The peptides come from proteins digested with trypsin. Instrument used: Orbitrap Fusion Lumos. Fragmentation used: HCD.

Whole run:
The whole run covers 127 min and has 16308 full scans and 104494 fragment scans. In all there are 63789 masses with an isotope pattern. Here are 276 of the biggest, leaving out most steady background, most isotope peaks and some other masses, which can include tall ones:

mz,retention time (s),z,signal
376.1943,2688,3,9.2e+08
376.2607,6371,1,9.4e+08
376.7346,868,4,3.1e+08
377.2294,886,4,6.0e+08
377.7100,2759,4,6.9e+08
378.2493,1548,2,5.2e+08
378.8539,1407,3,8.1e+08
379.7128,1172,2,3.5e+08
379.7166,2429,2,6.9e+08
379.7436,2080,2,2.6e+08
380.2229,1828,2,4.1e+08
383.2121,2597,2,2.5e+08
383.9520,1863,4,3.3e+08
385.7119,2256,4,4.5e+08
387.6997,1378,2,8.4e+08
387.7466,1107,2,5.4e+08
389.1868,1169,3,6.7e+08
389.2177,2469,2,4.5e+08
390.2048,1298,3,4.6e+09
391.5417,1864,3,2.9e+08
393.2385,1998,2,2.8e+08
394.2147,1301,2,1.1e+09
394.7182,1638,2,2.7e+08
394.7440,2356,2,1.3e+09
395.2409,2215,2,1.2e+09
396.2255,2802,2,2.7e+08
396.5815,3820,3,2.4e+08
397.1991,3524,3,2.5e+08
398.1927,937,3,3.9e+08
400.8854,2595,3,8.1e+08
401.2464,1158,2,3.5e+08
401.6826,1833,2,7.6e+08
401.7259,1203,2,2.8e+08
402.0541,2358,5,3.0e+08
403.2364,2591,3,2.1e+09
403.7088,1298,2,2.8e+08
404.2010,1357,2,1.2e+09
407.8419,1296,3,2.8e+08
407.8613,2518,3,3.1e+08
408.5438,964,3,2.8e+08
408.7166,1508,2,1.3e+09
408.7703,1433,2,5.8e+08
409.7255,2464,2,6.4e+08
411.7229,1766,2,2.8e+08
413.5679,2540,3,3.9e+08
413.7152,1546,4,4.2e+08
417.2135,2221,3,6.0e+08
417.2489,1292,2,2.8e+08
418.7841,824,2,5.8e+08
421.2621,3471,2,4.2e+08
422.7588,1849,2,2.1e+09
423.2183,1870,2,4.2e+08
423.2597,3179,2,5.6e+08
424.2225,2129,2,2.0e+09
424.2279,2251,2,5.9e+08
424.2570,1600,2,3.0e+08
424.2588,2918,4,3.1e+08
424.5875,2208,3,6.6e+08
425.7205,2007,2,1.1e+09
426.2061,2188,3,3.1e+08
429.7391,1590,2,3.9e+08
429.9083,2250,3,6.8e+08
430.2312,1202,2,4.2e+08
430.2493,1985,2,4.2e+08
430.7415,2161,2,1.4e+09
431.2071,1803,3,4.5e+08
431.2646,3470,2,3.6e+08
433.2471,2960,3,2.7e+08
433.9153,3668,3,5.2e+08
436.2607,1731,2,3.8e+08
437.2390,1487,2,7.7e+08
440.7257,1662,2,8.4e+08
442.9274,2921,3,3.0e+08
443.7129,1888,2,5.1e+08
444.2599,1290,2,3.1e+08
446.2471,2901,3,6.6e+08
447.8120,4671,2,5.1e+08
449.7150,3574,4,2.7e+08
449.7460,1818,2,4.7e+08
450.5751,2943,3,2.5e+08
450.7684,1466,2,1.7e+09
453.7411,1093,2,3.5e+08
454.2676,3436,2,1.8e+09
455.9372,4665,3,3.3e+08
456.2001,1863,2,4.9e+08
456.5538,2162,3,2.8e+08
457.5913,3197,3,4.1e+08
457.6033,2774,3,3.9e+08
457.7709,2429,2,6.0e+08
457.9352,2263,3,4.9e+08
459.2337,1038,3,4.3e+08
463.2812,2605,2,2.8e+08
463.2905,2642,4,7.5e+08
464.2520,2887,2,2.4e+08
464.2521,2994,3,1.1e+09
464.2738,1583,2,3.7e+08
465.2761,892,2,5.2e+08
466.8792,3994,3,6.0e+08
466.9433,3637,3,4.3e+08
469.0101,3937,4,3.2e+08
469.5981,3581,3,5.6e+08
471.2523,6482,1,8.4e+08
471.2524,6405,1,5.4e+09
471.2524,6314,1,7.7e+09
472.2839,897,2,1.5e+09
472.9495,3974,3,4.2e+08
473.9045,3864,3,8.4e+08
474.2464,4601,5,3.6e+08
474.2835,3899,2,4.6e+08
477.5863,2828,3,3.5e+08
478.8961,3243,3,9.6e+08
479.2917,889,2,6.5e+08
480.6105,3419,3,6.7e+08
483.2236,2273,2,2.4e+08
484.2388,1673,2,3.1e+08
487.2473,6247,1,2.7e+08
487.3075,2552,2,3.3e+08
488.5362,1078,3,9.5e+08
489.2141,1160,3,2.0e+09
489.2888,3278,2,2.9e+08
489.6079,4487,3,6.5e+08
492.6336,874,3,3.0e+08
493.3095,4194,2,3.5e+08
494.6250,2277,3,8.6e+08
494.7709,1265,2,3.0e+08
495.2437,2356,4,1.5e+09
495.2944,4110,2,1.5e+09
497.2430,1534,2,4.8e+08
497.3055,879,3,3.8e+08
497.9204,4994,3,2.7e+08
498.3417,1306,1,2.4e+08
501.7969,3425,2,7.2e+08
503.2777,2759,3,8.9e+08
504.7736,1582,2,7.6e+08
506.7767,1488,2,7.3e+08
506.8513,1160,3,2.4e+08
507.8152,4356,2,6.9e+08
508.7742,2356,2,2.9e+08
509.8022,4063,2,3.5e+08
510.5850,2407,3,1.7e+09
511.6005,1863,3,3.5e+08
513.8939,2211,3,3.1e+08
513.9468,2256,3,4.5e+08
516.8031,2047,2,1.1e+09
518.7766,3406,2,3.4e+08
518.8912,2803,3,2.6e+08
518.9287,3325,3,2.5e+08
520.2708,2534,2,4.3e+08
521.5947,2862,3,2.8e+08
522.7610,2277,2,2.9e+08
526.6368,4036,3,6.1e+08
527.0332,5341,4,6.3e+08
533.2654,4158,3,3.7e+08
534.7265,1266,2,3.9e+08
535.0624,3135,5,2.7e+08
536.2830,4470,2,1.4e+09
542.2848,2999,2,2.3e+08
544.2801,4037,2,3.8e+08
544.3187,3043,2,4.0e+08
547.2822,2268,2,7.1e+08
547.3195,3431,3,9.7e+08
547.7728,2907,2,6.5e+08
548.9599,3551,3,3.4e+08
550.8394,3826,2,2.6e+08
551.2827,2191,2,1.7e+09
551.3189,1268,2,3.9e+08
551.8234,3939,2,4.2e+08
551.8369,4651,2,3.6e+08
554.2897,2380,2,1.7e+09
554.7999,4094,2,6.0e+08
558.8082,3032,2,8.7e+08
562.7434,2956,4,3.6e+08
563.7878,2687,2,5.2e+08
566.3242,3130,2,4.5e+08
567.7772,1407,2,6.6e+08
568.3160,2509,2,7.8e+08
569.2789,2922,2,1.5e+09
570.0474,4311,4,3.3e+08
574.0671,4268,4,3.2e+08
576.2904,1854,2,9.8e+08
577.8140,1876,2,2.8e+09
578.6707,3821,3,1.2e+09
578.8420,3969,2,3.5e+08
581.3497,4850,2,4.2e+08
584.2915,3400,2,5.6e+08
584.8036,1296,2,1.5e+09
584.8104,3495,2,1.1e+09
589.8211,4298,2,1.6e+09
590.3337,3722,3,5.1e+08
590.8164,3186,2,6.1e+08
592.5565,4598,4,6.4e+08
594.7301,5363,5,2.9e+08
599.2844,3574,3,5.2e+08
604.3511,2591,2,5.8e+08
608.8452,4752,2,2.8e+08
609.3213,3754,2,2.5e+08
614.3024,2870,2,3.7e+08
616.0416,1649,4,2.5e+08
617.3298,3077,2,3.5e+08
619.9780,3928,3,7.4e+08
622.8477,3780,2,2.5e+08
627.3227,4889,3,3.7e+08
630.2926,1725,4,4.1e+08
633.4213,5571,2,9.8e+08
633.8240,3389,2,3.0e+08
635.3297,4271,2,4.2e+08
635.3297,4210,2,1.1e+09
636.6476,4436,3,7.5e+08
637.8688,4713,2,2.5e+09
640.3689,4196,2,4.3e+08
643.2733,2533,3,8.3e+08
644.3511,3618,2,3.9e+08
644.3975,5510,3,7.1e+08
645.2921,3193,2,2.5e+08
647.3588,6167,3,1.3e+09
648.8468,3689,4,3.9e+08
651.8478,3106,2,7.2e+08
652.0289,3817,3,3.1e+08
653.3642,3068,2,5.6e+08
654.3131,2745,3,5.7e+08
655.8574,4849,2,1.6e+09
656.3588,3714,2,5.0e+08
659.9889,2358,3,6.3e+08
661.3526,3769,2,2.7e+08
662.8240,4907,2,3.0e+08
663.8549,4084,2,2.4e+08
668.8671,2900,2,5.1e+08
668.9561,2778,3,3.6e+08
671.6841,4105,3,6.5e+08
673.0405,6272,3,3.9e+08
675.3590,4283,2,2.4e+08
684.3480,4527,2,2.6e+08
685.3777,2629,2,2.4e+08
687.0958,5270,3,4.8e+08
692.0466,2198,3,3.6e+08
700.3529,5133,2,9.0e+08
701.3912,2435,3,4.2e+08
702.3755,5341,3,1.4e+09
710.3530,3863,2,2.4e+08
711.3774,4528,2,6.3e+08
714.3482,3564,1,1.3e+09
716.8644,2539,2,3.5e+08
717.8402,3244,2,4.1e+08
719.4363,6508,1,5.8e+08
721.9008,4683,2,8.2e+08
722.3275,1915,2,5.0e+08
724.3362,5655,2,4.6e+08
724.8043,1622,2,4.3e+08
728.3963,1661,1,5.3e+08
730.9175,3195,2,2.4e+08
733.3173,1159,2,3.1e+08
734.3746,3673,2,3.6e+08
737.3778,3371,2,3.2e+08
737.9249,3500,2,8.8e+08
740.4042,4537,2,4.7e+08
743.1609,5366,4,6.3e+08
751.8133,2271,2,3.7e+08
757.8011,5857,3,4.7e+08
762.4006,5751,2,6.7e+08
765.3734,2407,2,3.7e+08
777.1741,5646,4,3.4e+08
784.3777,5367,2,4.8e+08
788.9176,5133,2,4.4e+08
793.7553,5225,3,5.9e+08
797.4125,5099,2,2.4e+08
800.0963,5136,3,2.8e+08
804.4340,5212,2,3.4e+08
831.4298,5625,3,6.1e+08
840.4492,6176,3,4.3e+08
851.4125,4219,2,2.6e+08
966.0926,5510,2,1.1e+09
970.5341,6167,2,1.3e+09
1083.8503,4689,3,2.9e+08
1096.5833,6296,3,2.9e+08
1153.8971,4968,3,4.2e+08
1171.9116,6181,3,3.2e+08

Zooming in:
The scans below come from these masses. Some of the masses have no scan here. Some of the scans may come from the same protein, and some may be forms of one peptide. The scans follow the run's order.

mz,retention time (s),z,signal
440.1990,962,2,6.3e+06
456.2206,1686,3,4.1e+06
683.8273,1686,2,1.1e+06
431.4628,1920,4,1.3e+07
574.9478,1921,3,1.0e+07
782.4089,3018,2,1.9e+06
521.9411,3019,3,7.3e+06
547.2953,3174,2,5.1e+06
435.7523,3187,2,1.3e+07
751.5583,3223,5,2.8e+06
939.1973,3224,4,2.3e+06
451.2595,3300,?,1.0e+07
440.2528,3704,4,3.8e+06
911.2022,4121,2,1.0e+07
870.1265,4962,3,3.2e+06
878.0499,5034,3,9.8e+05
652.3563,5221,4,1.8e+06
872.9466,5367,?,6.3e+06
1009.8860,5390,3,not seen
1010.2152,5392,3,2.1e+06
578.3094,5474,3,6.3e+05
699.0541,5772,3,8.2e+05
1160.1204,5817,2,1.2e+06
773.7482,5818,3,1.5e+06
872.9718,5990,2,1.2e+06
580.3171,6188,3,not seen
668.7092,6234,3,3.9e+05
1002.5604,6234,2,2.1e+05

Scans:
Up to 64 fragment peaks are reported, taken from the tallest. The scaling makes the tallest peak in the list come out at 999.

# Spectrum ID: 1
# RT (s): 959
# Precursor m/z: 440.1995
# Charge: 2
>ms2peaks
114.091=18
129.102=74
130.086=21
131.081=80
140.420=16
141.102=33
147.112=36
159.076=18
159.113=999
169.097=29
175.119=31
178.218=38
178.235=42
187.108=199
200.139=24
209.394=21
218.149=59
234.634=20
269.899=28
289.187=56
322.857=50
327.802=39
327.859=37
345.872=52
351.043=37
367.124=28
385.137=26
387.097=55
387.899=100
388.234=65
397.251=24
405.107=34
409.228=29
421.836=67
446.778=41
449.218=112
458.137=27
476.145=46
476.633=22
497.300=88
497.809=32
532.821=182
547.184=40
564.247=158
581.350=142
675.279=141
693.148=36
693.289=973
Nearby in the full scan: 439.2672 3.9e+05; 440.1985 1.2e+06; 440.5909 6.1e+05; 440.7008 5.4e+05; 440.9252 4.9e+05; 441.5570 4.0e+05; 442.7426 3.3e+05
ID: SVEDC(cam)AAK (prob. 99%)
Matched peaks: 129.102 -> y1-H2O | 130.086 -> y1-NH3 | 147.112 -> y1 | 159.113 -> a2 | 169.097 -> b2-H2O | 187.108 -> b2 | 200.139 -> y2-H2O | 218.149 -> y2 | 289.187 -> y3 | 387.097 -> int. EDC(cam)-H2O | 405.107 -> int. EDC(cam) | 449.218 -> y4 | 476.145 -> int. EDC(cam)A | 564.247 -> y5 | 675.279 -> y6-H2O | 693.289 -> y6

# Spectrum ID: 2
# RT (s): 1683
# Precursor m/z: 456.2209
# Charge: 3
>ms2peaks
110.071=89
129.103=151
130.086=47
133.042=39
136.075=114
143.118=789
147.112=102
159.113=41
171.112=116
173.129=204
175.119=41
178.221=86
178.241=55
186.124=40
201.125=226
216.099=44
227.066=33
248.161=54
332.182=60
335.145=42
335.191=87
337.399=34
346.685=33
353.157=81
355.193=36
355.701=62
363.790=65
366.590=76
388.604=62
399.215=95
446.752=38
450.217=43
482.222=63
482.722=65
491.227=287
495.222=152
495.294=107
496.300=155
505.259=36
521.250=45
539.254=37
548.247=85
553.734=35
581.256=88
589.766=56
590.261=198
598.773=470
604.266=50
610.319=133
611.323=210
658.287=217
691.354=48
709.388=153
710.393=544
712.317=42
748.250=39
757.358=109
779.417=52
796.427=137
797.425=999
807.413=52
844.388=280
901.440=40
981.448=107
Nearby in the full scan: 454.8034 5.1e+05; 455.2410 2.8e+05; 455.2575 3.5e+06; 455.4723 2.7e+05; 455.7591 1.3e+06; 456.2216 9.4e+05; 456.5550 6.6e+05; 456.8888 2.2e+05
ID: GLTNHSVYC(cam)STK (prob. 99%)
Matched peaks: 110.071 -> imm(H) | 129.103 -> y1-H2O | 130.086 -> y1-NH3 | 133.042 -> imm(C(cam)) | 136.075 -> imm(Y) | 143.118 -> a2 | 147.112 -> y1 | 171.112 -> b2 | 216.099 -> int. TN | 248.161 -> y2 | 335.145 -> int. TNH-H2O | 335.191 -> y3 | 353.157 -> int. TNH | 450.217 -> parent-H2O 3+ | 482.222 -> y8-H2O 2+ | 482.722 -> y8-H2O 2+ 13C | 491.227 -> y8 2+ | 495.222 -> y4 | 548.247 -> y9 2+ | 589.766 -> y10-H2O 2+ | 590.261 -> y10-NH3 2+ | 598.773 -> y10 2+ | 658.287 -> y5 | 691.354 -> b7-H2O | 757.358 -> y6 | 844.388 -> y7 | 981.448 -> y8

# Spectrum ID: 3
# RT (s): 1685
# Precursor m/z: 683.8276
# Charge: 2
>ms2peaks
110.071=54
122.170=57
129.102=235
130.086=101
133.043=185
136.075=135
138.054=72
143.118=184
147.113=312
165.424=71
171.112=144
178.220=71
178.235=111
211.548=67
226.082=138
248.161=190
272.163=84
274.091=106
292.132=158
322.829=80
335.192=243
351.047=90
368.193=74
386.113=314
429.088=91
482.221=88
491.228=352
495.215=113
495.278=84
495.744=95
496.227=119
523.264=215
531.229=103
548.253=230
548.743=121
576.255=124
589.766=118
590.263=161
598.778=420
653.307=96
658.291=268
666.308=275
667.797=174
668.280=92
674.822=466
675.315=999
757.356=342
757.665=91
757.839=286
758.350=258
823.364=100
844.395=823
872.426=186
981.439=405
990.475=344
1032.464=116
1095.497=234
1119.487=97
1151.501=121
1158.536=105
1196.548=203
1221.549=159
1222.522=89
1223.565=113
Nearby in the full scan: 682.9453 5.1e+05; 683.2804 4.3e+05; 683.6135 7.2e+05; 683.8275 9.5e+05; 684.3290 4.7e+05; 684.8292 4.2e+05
Same neutral mass as scan 2, at another charge and at about the same time. The peaks in common include scan 2's y4, y5, y6, y7, y8, y8 2+, y9 2+ and y10 2+.
ID: GLTNHSVYC(cam)STK (prob. 99%)
Matched peaks: 110.071 -> imm(H) | 129.102 -> y1-H2O | 130.086 -> y1-NH3 | 133.043 -> imm(C(cam)) | 136.075 -> imm(Y) | 143.118 -> a2 | 147.113 -> y1 | 171.112 -> b2 | 248.161 -> y2 | 272.163 -> b3 | 335.192 -> y3 | 368.193 -> b4-H2O | 482.221 -> y8-H2O 2+ | 491.228 -> y8 2+ | 495.215 -> y4 | 523.264 -> b5 | 548.253 -> y9 2+ | 589.766 -> y10-H2O 2+ | 590.263 -> y10-NH3 2+ | 598.778 -> y10 2+ | 658.291 -> y5 | 674.822 -> parent-H2O 2+ | 675.315 -> parent-NH3 2+ | 757.356 -> y6 | 844.395 -> y7 | 872.426 -> b8 | 981.439 -> y8 | 1032.464 -> b9 | 1095.497 -> y9 | 1119.487 -> b10 | 1196.548 -> y10

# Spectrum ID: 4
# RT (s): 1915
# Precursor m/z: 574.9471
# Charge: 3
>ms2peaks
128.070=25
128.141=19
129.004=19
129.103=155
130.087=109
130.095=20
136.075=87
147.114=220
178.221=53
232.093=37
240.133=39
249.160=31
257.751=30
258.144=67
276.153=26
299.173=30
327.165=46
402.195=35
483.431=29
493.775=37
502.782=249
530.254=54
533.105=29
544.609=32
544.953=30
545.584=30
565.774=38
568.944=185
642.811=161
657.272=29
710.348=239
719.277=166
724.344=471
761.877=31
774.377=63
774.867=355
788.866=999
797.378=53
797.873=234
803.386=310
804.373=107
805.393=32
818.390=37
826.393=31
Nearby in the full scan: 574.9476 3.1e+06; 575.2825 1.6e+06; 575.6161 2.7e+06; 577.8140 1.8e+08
ID: ASC(cam)ERDALRAPGYEK (prob. 99%)
Matched peaks: 129.103 -> y1-H2O | 130.087 -> y1-NH3 | 136.075 -> imm(Y) | 147.114 -> y1 | 258.144 -> y2-H2O | 276.153 -> y2 | 493.775 -> y9-H2O 2+ | 502.782 -> y9 2+ | 530.254 -> b9 2+ | 565.774 -> b10 2+ | 568.944 -> parent-H2O 3+ | 642.811 -> b12 2+ | 719.277 -> b6 | 724.344 -> b13 2+ | 774.377 -> y13-NH3 2+ | 788.866 -> b14 2+ | 826.393 -> y14 2+

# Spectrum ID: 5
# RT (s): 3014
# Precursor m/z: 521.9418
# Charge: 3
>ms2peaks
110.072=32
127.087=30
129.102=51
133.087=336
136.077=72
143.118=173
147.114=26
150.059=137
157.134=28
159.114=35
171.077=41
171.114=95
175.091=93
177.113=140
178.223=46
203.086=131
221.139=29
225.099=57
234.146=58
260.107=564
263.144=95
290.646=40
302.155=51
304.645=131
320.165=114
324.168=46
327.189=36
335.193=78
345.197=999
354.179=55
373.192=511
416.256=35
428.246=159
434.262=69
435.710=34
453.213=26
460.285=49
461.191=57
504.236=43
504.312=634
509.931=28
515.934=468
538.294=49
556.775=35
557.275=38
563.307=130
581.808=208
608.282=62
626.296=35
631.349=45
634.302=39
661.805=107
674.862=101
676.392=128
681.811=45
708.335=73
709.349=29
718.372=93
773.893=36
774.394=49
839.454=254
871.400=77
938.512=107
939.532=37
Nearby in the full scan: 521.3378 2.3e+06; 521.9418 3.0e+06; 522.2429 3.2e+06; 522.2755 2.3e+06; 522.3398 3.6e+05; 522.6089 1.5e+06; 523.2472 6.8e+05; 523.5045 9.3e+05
ID: QSSVSHVYLEVTSK (prob. 99%)
Matched peaks: 110.072 -> imm(H) | 129.102 -> y1-H2O | 136.077 -> imm(Y) | 147.114 -> y1 | 234.146 -> y2 | 304.645 -> b6-H2O 2+ | 324.168 -> int. VSH | 335.193 -> y3 | 354.179 -> b7-H2O 2+ | 416.256 -> y4-H2O | 434.262 -> y4 | 435.710 -> b8-H2O 2+ | 515.934 -> parent-H2O 3+ | 538.294 -> y9 2+ | 556.775 -> b10-H2O 2+ | 557.275 -> b10-NH3 2+ | 563.307 -> y5 | 581.808 -> y10 2+ | 608.282 -> b6-H2O | 626.296 -> b6 | 631.349 -> y11 2+ | 674.862 -> y12 2+ | 676.392 -> y6 | 708.335 -> b7-NH3 | 709.349 -> b13 2+ | 718.372 -> y13 2+ | 839.454 -> y7 | 871.400 -> b8-NH3 | 938.512 -> y8

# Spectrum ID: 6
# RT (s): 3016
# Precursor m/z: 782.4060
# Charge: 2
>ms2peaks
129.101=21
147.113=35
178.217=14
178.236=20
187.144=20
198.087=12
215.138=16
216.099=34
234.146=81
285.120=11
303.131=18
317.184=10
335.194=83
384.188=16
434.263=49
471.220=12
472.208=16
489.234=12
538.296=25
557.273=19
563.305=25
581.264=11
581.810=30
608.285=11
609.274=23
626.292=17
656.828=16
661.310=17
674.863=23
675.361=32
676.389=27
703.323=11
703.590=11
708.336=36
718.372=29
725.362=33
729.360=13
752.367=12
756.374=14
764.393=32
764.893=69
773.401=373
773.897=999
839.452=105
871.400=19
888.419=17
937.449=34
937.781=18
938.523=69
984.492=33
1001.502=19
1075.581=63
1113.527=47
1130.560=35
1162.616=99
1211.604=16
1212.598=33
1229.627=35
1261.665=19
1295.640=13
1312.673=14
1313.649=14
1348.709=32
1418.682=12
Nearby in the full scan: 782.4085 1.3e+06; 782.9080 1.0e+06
The same neutral mass as scan 5, at another charge and at about the same time. The peaks in common include that scan's y5, y6, y7, y8, y9 2+, y10 2+, y12 2+ and y13 2+.
ID: QSSVSHVYLEVTSK (prob. 99%)
Matched peaks: 129.101 -> y1-H2O | 147.113 -> y1 | 198.087 -> b2-H2O | 216.099 -> b2 | 234.146 -> y2 | 285.120 -> b3-H2O | 303.131 -> b3 | 317.184 -> y3-H2O | 335.194 -> y3 | 384.188 -> b4-H2O | 434.263 -> y4 | 471.220 -> b5-H2O | 472.208 -> b5-NH3 | 489.234 -> b5 | 538.296 -> y9 2+ | 563.305 -> y5 | 581.810 -> y10 2+ | 608.285 -> b6-H2O | 626.292 -> b6 | 656.828 -> b12-H2O 2+ | 674.863 -> y12 2+ | 675.361 -> y12 2+ 13C | 676.389 -> y6 | 708.336 -> b7-NH3 | 718.372 -> y13 2+ | 725.362 -> b7 | 773.401 -> parent-H2O 2+ | 773.897 -> parent-NH3 2+ | 839.452 -> y7 | 871.400 -> b8-NH3 | 888.419 -> b8 | 938.523 -> y8 | 984.492 -> b9-NH3 | 1001.502 -> b9 | 1075.581 -> y9 | 1113.527 -> b10-NH3 | 1130.560 -> b10 | 1162.616 -> y10 | 1211.604 -> b11-H2O | 1212.598 -> b11-NH3 | 1229.627 -> b11 | 1313.649 -> b12-NH3 | 1348.709 -> y12

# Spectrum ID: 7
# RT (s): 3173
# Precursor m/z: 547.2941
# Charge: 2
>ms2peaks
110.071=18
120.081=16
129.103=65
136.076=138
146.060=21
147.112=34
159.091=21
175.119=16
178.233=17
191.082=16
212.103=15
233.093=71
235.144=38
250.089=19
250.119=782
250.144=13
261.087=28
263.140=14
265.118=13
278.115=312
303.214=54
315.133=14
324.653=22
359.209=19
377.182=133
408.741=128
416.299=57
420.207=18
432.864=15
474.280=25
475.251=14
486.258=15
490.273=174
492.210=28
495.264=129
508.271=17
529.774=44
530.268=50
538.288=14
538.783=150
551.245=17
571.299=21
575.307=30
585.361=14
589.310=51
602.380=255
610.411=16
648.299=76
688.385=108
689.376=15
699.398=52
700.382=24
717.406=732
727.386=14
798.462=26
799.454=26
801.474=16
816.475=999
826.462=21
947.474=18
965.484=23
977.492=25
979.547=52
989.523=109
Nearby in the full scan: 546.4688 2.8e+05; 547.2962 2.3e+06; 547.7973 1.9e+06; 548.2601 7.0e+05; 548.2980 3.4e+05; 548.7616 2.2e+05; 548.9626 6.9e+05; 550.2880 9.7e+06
ID: NYVDWIRK (prob. 99%)
Matched peaks: 129.103 -> y1-H2O | 136.076 -> imm(Y) | 147.112 -> y1 | 159.091 -> imm(W) | 235.144 -> int. YV-CO | 250.119 -> a2 | 261.087 -> b2-NH3 | 263.140 -> int. YV | 278.115 -> b2 | 303.214 -> y2 | 359.209 -> y5 2+ | 377.182 -> b3 | 408.741 -> y6 2+ | 416.299 -> y3 | 490.273 -> y7 2+ | 492.210 -> b4 | 538.288 -> parent-H2O 2+ | 538.783 -> parent-NH3 2+ | 571.299 -> int. DWIR | 602.380 -> y4 | 699.398 -> y5-H2O | 700.382 -> y5-NH3 | 717.406 -> y5 | 798.462 -> y6-H2O | 799.454 -> y6-NH3 | 816.475 -> y6 | 947.474 -> b7 | 979.547 -> y7

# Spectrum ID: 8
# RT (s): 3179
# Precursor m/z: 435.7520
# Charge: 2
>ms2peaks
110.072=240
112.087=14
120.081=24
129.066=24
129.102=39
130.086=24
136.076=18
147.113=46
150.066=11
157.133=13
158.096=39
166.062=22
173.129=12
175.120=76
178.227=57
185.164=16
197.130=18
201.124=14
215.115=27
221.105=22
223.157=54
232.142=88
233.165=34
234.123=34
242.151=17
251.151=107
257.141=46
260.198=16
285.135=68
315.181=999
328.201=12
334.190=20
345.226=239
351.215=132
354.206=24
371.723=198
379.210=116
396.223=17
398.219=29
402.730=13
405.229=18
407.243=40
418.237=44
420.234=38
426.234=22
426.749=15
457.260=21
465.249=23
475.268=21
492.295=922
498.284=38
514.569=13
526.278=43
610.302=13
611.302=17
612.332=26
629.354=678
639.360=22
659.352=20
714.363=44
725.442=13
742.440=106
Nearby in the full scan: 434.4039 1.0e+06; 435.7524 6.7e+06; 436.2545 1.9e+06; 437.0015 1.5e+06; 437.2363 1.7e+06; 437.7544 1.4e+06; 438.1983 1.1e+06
ID: GALHFLGR (prob. 99%)
Matched peaks: 110.072 -> imm(H) | 112.087 -> imm(R-NH3) | 120.081 -> imm(F) | 129.066 -> b2 | 175.120 -> y1 | 215.115 -> y2-NH3 | 223.157 -> int. LH-CO | 232.142 -> y2 | 242.151 -> b3 | 251.151 -> int. LH | 257.141 -> int. HF-CO | 285.135 -> int. HF | 315.181 -> y5 2+ | 328.201 -> y3-NH3 | 345.226 -> y3 | 351.215 -> a4 | 371.723 -> y6 2+ | 379.210 -> b4 | 398.219 -> int. LHF | 407.243 -> y7 2+ | 426.749 -> parent-H2O 2+ | 475.268 -> y4-NH3 | 492.295 -> y4 | 498.284 -> a5 | 526.278 -> b5 | 612.332 -> y5-NH3 | 629.354 -> y5 | 639.360 -> b6 | 742.440 -> y6

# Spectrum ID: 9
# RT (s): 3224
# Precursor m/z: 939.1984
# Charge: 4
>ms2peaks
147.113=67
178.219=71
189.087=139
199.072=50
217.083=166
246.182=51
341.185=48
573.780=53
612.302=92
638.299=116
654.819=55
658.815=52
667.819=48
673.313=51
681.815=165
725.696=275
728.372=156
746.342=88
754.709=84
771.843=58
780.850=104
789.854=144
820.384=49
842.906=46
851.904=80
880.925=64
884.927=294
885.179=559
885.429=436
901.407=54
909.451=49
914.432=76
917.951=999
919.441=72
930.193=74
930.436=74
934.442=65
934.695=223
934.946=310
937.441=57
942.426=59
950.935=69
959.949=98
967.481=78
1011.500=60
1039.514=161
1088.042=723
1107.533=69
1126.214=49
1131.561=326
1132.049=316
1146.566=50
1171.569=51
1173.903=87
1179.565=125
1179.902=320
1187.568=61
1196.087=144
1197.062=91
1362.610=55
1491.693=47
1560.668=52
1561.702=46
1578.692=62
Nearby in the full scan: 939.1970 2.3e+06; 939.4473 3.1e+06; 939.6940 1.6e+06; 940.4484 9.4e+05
ID: SPC(cam)VKSEGSSC(cam)ALESPGSVPVGIC(cam)HGSLGEPQGNQGK (prob. 90%)
Matched peaks: 147.113 -> y1 | 189.087 -> int. SE-CO | 199.072 -> int. SE-H2O | 217.083 -> int. SE | 341.185 -> int. PGSV | 612.302 -> y18 3+ | 654.819 -> y13 2+ | 725.696 -> y22 3+ | 728.372 -> y7 | 754.709 -> y23 3+ | 909.451 -> y18-NH3 2+ | 914.432 -> y9 | 917.951 -> y18 2+ | 934.695 -> parent-H2O 4+ | 934.946 -> parent-NH3 4+ | 967.481 -> y19 2+ | 1039.514 -> y21 2+ | 1088.042 -> y22 2+ | 1131.561 -> y23 2+ | 1171.569 -> y12 | 1187.568 -> y24-NH3 2+ | 1196.087 -> y24 2+

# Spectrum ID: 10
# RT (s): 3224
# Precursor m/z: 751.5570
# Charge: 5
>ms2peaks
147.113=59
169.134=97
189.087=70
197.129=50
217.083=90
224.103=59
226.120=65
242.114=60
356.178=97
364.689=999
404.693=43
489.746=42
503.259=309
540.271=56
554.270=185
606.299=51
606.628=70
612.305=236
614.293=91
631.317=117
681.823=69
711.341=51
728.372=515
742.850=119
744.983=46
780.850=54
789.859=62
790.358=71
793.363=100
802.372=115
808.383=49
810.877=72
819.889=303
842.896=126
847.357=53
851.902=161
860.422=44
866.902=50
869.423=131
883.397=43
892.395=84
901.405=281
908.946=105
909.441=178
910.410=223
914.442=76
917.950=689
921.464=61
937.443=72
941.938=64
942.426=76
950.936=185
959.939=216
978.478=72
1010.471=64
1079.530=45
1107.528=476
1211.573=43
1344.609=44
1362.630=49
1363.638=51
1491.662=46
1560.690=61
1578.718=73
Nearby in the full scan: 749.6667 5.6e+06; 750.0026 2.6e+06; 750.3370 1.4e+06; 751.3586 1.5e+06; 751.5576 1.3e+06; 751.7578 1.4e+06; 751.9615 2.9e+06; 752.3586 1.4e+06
The same neutral mass as scan 9, in a different charge state and at about the same time. The peaks in common include that scan's y1, y7, y9, y18 2+ and y18 3+.
ID: SPC(cam)VKSEGSSC(cam)ALESPGSVPVGIC(cam)HGSLGEPQGNQGK (prob. 60%) or something unlisted (prob. 40%)
Matched peaks: 147.113 -> y1 | 169.134 -> int. VP-CO | 189.087 -> int. SE-CO | 197.129 -> int. VP | 217.083 -> int. SE | 224.103 -> int. SPG-H2O | 226.120 -> int. PQ | 242.114 -> int. SPG | 356.178 -> y7-NH3 2+ | 364.689 -> y7 2+ | 503.259 -> y5 | 612.305 -> y18 3+ | 614.293 -> y6-NH3 | 631.317 -> y6 | 711.341 -> y7-NH3 | 728.372 -> y7 | 810.877 -> y16-H2O 2+ | 819.889 -> y16 2+ | 860.422 -> y17-H2O 2+ | 869.423 -> y17 2+ | 908.946 -> y18-H2O 2+ | 909.441 -> y18-NH3 2+ | 914.442 -> y9 | 917.950 -> y18 2+ | 1079.530 -> y22-NH3 2+

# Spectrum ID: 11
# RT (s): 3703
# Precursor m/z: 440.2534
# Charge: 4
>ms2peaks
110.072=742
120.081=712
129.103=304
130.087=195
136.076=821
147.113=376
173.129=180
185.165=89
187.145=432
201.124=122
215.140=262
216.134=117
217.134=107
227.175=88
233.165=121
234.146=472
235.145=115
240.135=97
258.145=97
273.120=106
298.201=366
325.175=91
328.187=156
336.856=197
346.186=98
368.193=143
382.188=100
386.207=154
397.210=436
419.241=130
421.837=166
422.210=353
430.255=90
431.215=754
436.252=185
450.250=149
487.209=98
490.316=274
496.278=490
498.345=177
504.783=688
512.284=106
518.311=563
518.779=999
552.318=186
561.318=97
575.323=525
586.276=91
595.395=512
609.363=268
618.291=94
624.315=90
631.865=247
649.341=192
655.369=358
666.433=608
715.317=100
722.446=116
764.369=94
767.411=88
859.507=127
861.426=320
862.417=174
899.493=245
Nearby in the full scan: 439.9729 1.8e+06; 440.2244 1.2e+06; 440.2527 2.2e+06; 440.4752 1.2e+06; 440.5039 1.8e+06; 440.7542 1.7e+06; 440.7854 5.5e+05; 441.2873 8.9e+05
ID: RVYVHPFHLLVYSK (prob. 99%)
Matched peaks: 110.072 -> imm(H) | 120.081 -> imm(F) | 129.103 -> y1-H2O | 130.087 -> y1-NH3 | 136.076 -> imm(Y) | 147.113 -> y1 | 216.134 -> y2-H2O | 227.175 -> int. LL | 234.146 -> y2 | 328.187 -> b5 2+ | 346.186 -> b8 3+ | 382.188 -> int. HPF | 397.210 -> y3 | 419.241 -> b3 | 430.255 -> y7 2+ | 450.250 -> b7 2+ | 490.316 -> a4 | 496.278 -> y4 | 518.311 -> b4 | 518.779 -> b8 2+ | 552.318 -> y9 2+ | 575.323 -> b9 2+ | 609.363 -> y5 | 631.865 -> b10 2+ | 655.369 -> b5 | 722.446 -> y6 | 859.507 -> y7 | 899.493 -> b7

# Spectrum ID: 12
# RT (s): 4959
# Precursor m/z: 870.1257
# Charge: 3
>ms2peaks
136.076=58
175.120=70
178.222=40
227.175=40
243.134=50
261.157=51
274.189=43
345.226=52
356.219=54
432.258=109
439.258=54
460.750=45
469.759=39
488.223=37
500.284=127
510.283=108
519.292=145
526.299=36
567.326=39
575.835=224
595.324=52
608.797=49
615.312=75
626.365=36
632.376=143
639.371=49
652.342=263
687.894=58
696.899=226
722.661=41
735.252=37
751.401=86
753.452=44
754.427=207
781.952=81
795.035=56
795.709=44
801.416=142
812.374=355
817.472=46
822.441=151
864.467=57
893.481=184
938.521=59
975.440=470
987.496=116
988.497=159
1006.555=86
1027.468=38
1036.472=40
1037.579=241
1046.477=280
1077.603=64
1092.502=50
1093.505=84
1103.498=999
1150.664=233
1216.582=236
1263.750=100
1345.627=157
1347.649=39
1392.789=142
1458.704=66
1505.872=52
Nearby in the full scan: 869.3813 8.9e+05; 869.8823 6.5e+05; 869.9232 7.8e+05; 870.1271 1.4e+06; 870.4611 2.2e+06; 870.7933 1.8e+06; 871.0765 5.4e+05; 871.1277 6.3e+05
ID: VLREQQPSVLLELGAYC(cam)GYSAVR (prob. 99%)
Matched peaks: 136.076 -> imm(Y) | 175.120 -> y1 | 227.175 -> int. LL | 243.134 -> int. LE | 274.189 -> y2 | 345.226 -> y3 | 356.219 -> int. LLE | 432.258 -> y4 | 460.750 -> b8-H2O 2+ | 469.759 -> b8 2+ | 488.223 -> y8 2+ | 510.283 -> b9-H2O 2+ | 519.292 -> b9 2+ | 567.326 -> b10-NH3 2+ | 575.835 -> b10 2+ | 595.324 -> y5 | 608.797 -> y11 2+ | 626.365 -> b5 | 632.376 -> b11 2+ | 639.371 -> int. PSVLLE | 652.342 -> y6 | 687.894 -> b12-H2O 2+ | 696.899 -> b12 2+ | 754.427 -> b6 | 781.952 -> b14 2+ | 812.374 -> y7 | 817.472 -> b15 2+ | 975.440 -> y8 | 1037.579 -> b9 | 1046.477 -> y9 | 1103.498 -> y10 | 1150.664 -> b10 | 1216.582 -> y11 | 1263.750 -> b11 | 1345.627 -> y12 | 1392.789 -> b12 | 1458.704 -> y13 | 1505.872 -> b13

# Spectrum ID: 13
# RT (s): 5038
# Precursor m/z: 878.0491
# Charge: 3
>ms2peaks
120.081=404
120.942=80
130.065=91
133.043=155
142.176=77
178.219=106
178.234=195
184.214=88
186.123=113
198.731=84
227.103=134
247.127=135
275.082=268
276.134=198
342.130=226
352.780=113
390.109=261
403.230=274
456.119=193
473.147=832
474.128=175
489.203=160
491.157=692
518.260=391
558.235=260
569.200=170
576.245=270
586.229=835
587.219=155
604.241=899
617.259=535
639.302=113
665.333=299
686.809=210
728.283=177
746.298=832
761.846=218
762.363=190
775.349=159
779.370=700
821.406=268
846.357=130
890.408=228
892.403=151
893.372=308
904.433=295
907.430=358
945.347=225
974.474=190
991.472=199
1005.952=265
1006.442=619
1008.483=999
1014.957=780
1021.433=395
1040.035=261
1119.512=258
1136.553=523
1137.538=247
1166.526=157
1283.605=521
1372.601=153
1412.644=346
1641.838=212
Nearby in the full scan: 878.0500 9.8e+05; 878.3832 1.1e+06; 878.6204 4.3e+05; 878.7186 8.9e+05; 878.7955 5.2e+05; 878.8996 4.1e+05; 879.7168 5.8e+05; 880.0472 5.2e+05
ID: C(cam)NDTIPEDFQEFQTQNFDRLD (prob. 99%)
Matched peaks: 120.081 -> imm(F) | 133.043 -> a1 | 227.103 -> int. PE | 247.127 -> y2 | 275.082 -> b2 | 276.134 -> int. FQ | 342.130 -> int. PED | 390.109 -> b3 | 403.230 -> y3 | 473.147 -> b4-H2O | 474.128 -> b4-NH3 | 489.203 -> int. PEDF | 491.157 -> b4 | 518.260 -> y4 | 576.245 -> a5 | 586.229 -> b5-H2O | 587.219 -> b5-NH3 | 604.241 -> b5 | 617.259 -> int. PEDFQ | 665.333 -> y5 | 746.298 -> int. PEDFQE | 761.846 -> y12-H2O 2+ | 779.370 -> y6 | 890.408 -> y7-NH3 | 907.430 -> y7 | 945.347 -> b8 | 1005.952 -> y16-H2O 2+ | 1006.442 -> y16-NH3 2+ | 1008.483 -> y8 | 1014.957 -> y16 2+ | 1119.512 -> y9-NH3 | 1136.553 -> y9 | 1283.605 -> y10 | 1412.644 -> y11

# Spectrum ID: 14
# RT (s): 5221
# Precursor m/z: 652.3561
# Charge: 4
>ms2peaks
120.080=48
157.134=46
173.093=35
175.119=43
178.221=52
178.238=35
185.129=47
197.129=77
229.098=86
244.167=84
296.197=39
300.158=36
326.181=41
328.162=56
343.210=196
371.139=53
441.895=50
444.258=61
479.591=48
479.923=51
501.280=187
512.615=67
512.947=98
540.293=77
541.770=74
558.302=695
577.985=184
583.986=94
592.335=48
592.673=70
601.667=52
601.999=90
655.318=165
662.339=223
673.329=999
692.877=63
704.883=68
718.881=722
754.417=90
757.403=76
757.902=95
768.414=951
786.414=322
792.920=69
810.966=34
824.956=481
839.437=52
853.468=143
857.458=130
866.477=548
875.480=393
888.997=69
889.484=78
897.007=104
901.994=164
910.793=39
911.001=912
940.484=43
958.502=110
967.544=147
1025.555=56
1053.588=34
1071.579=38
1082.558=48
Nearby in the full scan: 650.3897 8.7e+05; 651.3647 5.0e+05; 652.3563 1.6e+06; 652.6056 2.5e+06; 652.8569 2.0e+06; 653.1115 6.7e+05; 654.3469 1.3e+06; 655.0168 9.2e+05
ID: ALDREREPDLQLVLTALDGGTPAR (prob. 99%)
Matched peaks: 157.134 -> a2 | 173.093 -> int. TA | 175.119 -> y1 | 185.129 -> b2 | 300.158 -> b3 | 326.181 -> y3-NH3 | 328.162 -> y7-H2O 2+ | 343.210 -> y3 | 441.895 -> b11 3+ | 444.258 -> y4 | 479.591 -> b12 3+ | 479.923 -> b12 3+ 13C | 501.280 -> y5 | 512.615 -> b13 3+ | 512.947 -> b13 3+ 13C | 540.293 -> y6-H2O | 541.770 -> b9 2+ | 558.302 -> y6 | 583.986 -> b15 3+ | 655.318 -> y7-H2O | 662.339 -> b11 2+ | 673.329 -> y7 | 718.881 -> b12 2+ | 768.414 -> b13 2+ | 786.414 -> y8 | 824.956 -> b14 2+ | 839.437 -> y9-H2O | 857.458 -> y9 | 866.477 -> b15-H2O 2+ | 875.480 -> b15 2+ | 901.994 -> b16-H2O 2+ | 911.001 -> b16 2+ | 940.484 -> y10-H2O | 958.502 -> y10 | 967.544 -> b17 2+ | 1071.579 -> y11

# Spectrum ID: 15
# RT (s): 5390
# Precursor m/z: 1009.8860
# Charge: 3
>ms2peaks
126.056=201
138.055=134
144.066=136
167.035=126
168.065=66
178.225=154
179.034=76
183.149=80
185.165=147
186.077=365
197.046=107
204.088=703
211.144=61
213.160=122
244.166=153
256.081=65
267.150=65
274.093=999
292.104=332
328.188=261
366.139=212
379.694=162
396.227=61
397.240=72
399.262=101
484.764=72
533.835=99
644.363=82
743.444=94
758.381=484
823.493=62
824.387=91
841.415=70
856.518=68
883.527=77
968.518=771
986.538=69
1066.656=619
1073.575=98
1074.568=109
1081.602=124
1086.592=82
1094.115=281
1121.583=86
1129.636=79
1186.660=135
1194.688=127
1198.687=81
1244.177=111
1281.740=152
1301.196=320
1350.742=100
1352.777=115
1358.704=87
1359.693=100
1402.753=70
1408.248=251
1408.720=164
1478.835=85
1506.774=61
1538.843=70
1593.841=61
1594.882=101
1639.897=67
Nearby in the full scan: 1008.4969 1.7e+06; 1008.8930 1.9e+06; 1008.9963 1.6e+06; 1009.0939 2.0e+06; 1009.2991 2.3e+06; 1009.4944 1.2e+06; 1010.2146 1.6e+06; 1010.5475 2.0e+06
ID: VLDVNDNAPSIHITWASQPLLVSEALPK (prob. 90%)
Matched peaks: 185.165 -> a2 | 213.160 -> b2 | 244.166 -> y2 | 328.188 -> b3 | 533.835 -> y10 2+ | 644.363 -> y6 | 743.444 -> y7 | 824.387 -> b8-NH3 | 841.415 -> b8 | 856.518 -> y8 | 1066.656 -> y10 | 1094.115 -> y20 2+ | 1129.636 -> y21 2+ | 1186.660 -> y22 2+ | 1194.688 -> y11 | 1244.177 -> y23 2+ | 1281.740 -> y12 | 1301.196 -> y24 2+ | 1350.742 -> y25 2+ | 1352.777 -> y13 | 1408.248 -> y26 2+ | 1538.843 -> y14 | 1639.897 -> y15

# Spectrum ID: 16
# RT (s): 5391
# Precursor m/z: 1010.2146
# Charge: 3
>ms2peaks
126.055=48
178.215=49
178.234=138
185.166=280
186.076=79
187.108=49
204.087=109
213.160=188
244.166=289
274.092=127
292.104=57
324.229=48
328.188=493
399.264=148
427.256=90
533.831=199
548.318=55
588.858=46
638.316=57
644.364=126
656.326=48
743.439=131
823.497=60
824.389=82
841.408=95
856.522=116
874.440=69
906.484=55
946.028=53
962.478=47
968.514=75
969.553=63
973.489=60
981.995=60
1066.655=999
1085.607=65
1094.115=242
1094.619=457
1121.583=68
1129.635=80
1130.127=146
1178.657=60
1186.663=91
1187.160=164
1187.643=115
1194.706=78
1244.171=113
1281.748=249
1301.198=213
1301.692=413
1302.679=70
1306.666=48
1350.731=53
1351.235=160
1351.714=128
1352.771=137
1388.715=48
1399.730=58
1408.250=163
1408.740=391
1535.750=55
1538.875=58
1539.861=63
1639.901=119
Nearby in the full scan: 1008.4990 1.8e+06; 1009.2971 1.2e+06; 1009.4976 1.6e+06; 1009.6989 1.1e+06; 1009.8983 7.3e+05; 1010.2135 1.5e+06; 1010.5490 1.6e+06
ID: VLDVNDNAPSIHITWASQPLLVSEALPK selected as M+1 (prob. 99%)
Matched peaks: 185.166 -> a2 | 187.108 -> int. VS | 213.160 -> b2 | 244.166 -> y2 | 324.229 -> int. PLL | 328.188 -> b3 | 399.264 -> a4 | 427.256 -> b4 | 533.831 -> y10 2+ | 548.318 -> int. PSIHI | 588.858 -> y11-H2O 2+ | 638.316 -> b12 2+ | 644.364 -> y6 | 656.326 -> b6 | 743.439 -> y7 | 824.389 -> b8-NH3 | 841.408 -> b8 | 856.522 -> y8 | 1066.655 -> y10 | 1085.607 -> y20-NH3 2+ | 1094.115 -> y20 2+ | 1094.619 -> y20 2+ 13C | 1129.635 -> y21 2+ | 1130.127 -> y21 2+ 13C | 1186.663 -> y22 2+ | 1187.160 -> y22 2+ 13C | 1194.706 -> y11 | 1244.171 -> y23 2+ | 1281.748 -> y12 | 1301.198 -> y24 2+ | 1301.692 -> y24 2+ 13C | 1350.731 -> y25 2+ | 1351.235 -> y25 2+ 13C | 1352.771 -> y13 | 1388.715 -> b13 | 1399.730 -> y26-NH3 2+ | 1408.250 -> y26 2+ | 1408.740 -> y26 2+ 13C | 1538.875 -> y14 | 1639.901 -> y15

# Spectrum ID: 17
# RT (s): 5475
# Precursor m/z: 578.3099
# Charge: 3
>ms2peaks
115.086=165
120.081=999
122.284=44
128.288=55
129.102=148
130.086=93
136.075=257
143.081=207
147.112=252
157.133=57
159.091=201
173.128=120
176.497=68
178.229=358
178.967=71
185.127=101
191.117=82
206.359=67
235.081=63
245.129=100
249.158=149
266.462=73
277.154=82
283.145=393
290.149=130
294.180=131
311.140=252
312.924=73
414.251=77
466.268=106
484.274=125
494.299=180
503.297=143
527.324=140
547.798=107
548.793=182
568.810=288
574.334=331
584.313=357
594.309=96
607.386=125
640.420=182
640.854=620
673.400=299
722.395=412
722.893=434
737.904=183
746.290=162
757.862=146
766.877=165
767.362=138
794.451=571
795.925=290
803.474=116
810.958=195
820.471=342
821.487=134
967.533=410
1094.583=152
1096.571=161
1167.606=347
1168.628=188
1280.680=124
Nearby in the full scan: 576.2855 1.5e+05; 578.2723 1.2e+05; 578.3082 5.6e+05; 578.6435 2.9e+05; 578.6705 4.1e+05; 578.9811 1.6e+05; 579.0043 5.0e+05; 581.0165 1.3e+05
ID: AAFYLAEFFVAEARK (prob. 99%)
Matched peaks: 115.086 -> a2 | 120.081 -> imm(F) | 129.102 -> y1-H2O | 130.086 -> y1-NH3 | 136.075 -> imm(Y) | 143.081 -> b2 | 147.112 -> y1 | 157.133 -> int. LA-CO | 185.127 -> int. LA | 249.158 -> int. YL-CO | 277.154 -> int. YL | 283.145 -> int. FY-CO | 290.149 -> b3 | 311.140 -> int. FY | 484.274 -> y8 2+ | 503.297 -> y4 | 548.793 -> y9 2+ | 574.334 -> y5 | 584.313 -> y10 2+ | 640.854 -> y11 2+ | 673.400 -> y6 | 722.395 -> y12 2+ | 722.893 -> y12 2+ 13C | 795.925 -> y13 2+ | 820.471 -> y7 | 967.533 -> y8 | 1096.571 -> y9 | 1167.606 -> y10 | 1280.680 -> y11

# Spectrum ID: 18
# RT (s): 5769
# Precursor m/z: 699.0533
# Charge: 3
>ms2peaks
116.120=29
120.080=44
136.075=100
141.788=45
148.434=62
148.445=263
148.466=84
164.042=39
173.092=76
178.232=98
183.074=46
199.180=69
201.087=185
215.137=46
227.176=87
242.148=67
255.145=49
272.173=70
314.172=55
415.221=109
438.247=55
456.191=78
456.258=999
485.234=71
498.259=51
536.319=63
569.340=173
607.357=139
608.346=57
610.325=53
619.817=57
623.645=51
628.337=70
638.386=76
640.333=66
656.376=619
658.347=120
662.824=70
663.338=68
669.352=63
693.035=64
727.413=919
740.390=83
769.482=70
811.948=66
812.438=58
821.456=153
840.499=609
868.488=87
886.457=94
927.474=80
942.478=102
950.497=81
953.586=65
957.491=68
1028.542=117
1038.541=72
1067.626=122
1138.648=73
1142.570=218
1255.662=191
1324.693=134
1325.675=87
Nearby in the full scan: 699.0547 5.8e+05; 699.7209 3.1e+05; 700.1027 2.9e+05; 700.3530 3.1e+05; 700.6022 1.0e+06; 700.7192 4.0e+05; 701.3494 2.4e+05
ID: AEITTAALDAANLLASIPSPR (prob. 99%)
Matched peaks: 173.092 -> a2 | 183.074 -> b2-H2O | 199.180 -> int. LL-CO | 201.087 -> b2 | 227.176 -> int. LL | 255.145 -> y2-NH3 | 272.173 -> y2 | 314.172 -> b3 | 415.221 -> b4 | 438.247 -> y4-H2O | 456.258 -> y4 | 498.259 -> b5-H2O | 569.340 -> y5 | 640.333 -> b7-H2O | 656.376 -> y6 | 658.347 -> b7 | 727.413 -> y7 | 840.499 -> y8 | 886.457 -> b9 | 953.586 -> y9 | 957.491 -> b10 | 1028.542 -> b11 | 1067.626 -> y10 | 1138.648 -> y11 | 1142.570 -> b12 | 1255.662 -> b13

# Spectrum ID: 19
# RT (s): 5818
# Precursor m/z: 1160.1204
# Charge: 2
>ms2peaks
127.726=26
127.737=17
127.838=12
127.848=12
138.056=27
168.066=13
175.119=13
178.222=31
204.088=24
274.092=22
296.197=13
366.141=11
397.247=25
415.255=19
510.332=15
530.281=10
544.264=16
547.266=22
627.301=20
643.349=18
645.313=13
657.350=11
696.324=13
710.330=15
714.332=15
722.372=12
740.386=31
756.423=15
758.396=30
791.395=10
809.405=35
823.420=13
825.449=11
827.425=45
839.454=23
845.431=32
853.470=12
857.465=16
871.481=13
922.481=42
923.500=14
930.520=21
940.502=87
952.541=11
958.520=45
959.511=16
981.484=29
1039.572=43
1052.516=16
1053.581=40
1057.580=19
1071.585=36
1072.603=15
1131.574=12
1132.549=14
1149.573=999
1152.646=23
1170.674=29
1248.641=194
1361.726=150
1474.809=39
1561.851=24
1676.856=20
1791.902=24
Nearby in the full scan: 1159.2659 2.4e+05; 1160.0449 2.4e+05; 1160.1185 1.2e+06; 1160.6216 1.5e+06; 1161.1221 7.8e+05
ID: LSLTLDDSLLVPAGTLYGWER (prob. 99%)
Matched peaks: 175.119 -> y1 | 296.197 -> b3-H2O | 397.247 -> b4-H2O | 415.255 -> b4 | 510.332 -> b5-H2O | 547.266 -> y4 | 710.330 -> y5 | 740.386 -> b7-H2O | 758.396 -> b7 | 823.420 -> y6 | 827.425 -> b8-H2O | 845.431 -> b8 | 930.520 -> a9 | 940.502 -> b9-H2O | 958.520 -> b9 | 981.484 -> y8 | 1052.516 -> y9 | 1053.581 -> b10-H2O | 1071.585 -> b10 | 1131.574 -> y10-H2O | 1132.549 -> y10-NH3 | 1149.573 -> y10 | 1152.646 -> b11-H2O | 1170.674 -> b11 | 1248.641 -> y11 | 1361.726 -> y12 | 1474.809 -> y13 | 1561.851 -> y14 | 1676.856 -> y15 | 1791.902 -> y16

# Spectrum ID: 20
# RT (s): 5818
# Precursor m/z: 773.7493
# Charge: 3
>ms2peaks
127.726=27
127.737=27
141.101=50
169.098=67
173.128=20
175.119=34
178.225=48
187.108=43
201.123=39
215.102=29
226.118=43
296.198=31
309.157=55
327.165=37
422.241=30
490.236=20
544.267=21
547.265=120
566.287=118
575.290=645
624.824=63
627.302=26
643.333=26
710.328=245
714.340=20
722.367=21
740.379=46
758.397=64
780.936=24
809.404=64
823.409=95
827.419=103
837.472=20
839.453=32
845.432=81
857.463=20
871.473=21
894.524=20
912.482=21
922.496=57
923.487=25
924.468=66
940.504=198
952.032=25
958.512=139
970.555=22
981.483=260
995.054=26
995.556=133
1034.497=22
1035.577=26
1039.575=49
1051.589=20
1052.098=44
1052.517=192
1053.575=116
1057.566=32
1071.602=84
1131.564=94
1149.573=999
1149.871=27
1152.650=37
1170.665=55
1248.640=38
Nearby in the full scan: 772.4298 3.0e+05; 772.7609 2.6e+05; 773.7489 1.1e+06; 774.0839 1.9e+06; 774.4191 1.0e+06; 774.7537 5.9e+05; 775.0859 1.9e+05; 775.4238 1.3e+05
Same neutral mass as scan 19, at another charge and at about the same time. The peaks in common include scan 19's y1, y4, y5, y6, y8, y9, y10 and y11.
ID: LSLTLDDSLLVPAGTLYGWER (prob. 99%)
Matched peaks: 141.101 -> int. PA-CO | 169.098 -> int. PA | 173.128 -> a2 | 175.119 -> y1 | 201.123 -> b2 | 226.118 -> int. PAG | 296.198 -> b3-H2O | 327.165 -> int. PAGT | 490.236 -> y3 | 547.265 -> y4 | 566.287 -> y10-H2O 2+ | 575.290 -> y10 2+ | 624.824 -> y11 2+ | 710.328 -> y5 | 740.379 -> b7-H2O | 758.397 -> b7 | 823.409 -> y6 | 827.419 -> b8-H2O | 845.432 -> b8 | 924.468 -> y7 | 940.504 -> b9-H2O | 958.512 -> b9 | 981.483 -> y8 | 1034.497 -> y9-H2O | 1052.517 -> y9 | 1053.575 -> b10-H2O | 1071.602 -> b10 | 1131.564 -> y10-H2O | 1149.573 -> y10 | 1152.650 -> b11-H2O | 1170.665 -> b11 | 1248.640 -> y11

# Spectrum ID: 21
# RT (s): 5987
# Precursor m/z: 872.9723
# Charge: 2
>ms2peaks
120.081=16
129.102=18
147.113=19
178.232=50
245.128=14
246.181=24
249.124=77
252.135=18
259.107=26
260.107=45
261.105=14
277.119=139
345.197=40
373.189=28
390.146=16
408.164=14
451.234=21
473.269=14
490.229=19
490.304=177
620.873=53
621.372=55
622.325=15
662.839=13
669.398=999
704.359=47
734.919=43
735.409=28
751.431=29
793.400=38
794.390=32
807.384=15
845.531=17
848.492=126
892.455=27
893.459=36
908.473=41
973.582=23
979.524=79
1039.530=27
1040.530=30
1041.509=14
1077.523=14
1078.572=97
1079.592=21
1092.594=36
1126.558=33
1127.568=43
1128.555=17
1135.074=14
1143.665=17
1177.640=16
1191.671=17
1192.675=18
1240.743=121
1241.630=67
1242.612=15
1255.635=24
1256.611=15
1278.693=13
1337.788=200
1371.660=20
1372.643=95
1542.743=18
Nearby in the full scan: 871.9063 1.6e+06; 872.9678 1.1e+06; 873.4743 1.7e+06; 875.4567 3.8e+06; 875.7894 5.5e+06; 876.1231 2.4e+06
ID: EFMPPGLQELIPFVK (prob. 99%)
Matched peaks: 120.081 -> imm(F) | 129.102 -> y1-H2O | 147.113 -> y1 | 245.128 -> int. PF | 246.181 -> y2 | 249.124 -> a2 | 252.135 -> int. PPG | 259.107 -> b2-H2O | 277.119 -> b2 | 390.146 -> b3-H2O | 408.164 -> b3 | 473.269 -> y4-NH3 | 490.304 -> y4 | 620.873 -> y11 2+ | 621.372 -> y11 2+ 13C | 622.325 -> int. PPGLQE | 669.398 -> y12 2+ | 734.919 -> y13 2+ | 973.582 -> y8 | 1143.665 -> y10 | 1240.743 -> y11 | 1255.635 -> b11 | 1337.788 -> y12

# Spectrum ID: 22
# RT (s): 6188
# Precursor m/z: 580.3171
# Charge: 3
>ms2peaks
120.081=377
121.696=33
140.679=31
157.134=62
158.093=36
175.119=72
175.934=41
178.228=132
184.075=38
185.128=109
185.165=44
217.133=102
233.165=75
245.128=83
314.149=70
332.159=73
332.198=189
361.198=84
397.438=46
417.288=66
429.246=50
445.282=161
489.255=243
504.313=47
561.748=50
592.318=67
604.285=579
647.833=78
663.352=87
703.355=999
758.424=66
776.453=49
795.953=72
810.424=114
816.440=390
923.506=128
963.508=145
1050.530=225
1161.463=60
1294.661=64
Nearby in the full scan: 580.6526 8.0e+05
ID: IAFIPFSFLVDQWR (prob. 99%)
Matched peaks: 120.081 -> imm(F) | 157.134 -> a2 | 158.093 -> y1-NH3 | 175.119 -> y1 | 185.128 -> b2 | 245.128 -> y3 2+ | 314.149 -> int. PFS-H2O | 332.159 -> int. PFS | 332.198 -> b3 | 361.198 -> y2 | 417.288 -> a4 | 445.282 -> b4 | 489.255 -> y3 | 592.318 -> int. PFSFL | 604.285 -> y4 | 647.833 -> y10 2+ | 703.355 -> y5 | 758.424 -> b7-H2O | 816.440 -> y6 | 923.506 -> b8 | 963.508 -> y7 | 1050.530 -> y8 | 1294.661 -> y10

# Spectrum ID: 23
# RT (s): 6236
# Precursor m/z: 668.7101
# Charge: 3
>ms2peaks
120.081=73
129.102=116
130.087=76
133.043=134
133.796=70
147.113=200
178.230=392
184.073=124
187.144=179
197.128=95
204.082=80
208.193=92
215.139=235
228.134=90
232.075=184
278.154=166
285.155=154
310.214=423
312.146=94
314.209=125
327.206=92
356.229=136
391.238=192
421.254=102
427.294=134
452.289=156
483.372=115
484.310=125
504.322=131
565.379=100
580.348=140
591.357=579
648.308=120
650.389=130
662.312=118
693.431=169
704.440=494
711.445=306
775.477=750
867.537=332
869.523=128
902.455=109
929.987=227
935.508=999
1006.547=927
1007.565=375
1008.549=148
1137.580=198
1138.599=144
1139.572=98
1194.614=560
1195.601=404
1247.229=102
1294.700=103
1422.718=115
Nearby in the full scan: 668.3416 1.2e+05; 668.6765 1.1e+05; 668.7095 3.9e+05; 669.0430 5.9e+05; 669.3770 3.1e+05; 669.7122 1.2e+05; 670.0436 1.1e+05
ID: ITIVGVGAVGMAC(cam)AISILMK (prob. 99%)
Matched peaks: 129.102 -> y1-H2O | 130.087 -> y1-NH3 | 133.043 -> imm(C(cam)) | 147.113 -> y1 | 187.144 -> a2 | 197.128 -> b2-H2O | 204.082 -> int. AC(cam)-CO | 215.139 -> b2 | 228.134 -> int. VGA | 232.075 -> int. AC(cam) | 278.154 -> y2 | 285.155 -> int. GVGA | 310.214 -> b3-H2O | 314.209 -> int. TIV | 327.206 -> int. VGAV | 391.238 -> y3 | 427.294 -> b4 | 484.310 -> b5 | 504.322 -> y4 | 565.379 -> b6-H2O | 591.357 -> y5 | 693.431 -> b8-H2O | 704.440 -> y6 | 711.445 -> b8 | 775.477 -> y7 | 867.537 -> b10 | 935.508 -> y8 | 1006.547 -> y9 | 1137.580 -> y10 | 1194.614 -> y11

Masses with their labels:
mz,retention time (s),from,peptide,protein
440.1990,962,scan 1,SVEDC(cam)AAK,-
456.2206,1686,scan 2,GLTNHSVYC(cam)STK,-
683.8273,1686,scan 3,GLTNHSVYC(cam)STK,-
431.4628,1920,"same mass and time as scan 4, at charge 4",ASC(cam)ERDALRAPGYEK,-
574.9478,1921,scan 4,ASC(cam)ERDALRAPGYEK,-
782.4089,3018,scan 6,QSSVSHVYLEVTSK,-
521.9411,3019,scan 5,QSSVSHVYLEVTSK,-
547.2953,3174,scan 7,NYVDWIRK,-
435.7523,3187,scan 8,GALHFLGR,-
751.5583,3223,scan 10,SPC(cam)VKSEGSSC(cam)ALESPGSVPVGIC(cam)HGSLGEPQGNQGK (uncertain),-
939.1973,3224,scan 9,SPC(cam)VKSEGSSC(cam)ALESPGSVPVGIC(cam)HGSLGEPQGNQGK,-
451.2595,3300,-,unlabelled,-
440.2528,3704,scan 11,RVYVHPFHLLVYSK,-
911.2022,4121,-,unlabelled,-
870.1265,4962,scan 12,VLREQQPSVLLELGAYC(cam)GYSAVR,-
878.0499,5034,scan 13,C(cam)NDTIPEDFQEFQTQNFDRLD,-
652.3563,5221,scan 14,ALDREREPDLQLVLTALDGGTPAR,-
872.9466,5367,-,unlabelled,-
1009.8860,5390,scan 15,VLDVNDNAPSIHITWASQPLLVSEALPK,-
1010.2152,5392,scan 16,VLDVNDNAPSIHITWASQPLLVSEALPK selected as M+1,-
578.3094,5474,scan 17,AAFYLAEFFVAEARK,-
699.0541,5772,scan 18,AEITTAALDAANLLASIPSPR,-
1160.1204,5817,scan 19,LSLTLDDSLLVPAGTLYGWER,-
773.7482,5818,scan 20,LSLTLDDSLLVPAGTLYGWER,-
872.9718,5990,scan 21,EFMPPGLQELIPFVK,Sars1
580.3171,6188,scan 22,IAFIPFSFLVDQWR,-
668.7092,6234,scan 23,ITIVGVGAVGMAC(cam)AISILMK,-
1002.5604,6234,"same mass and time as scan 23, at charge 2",ITIVGVGAVGMAC(cam)AISILMK,-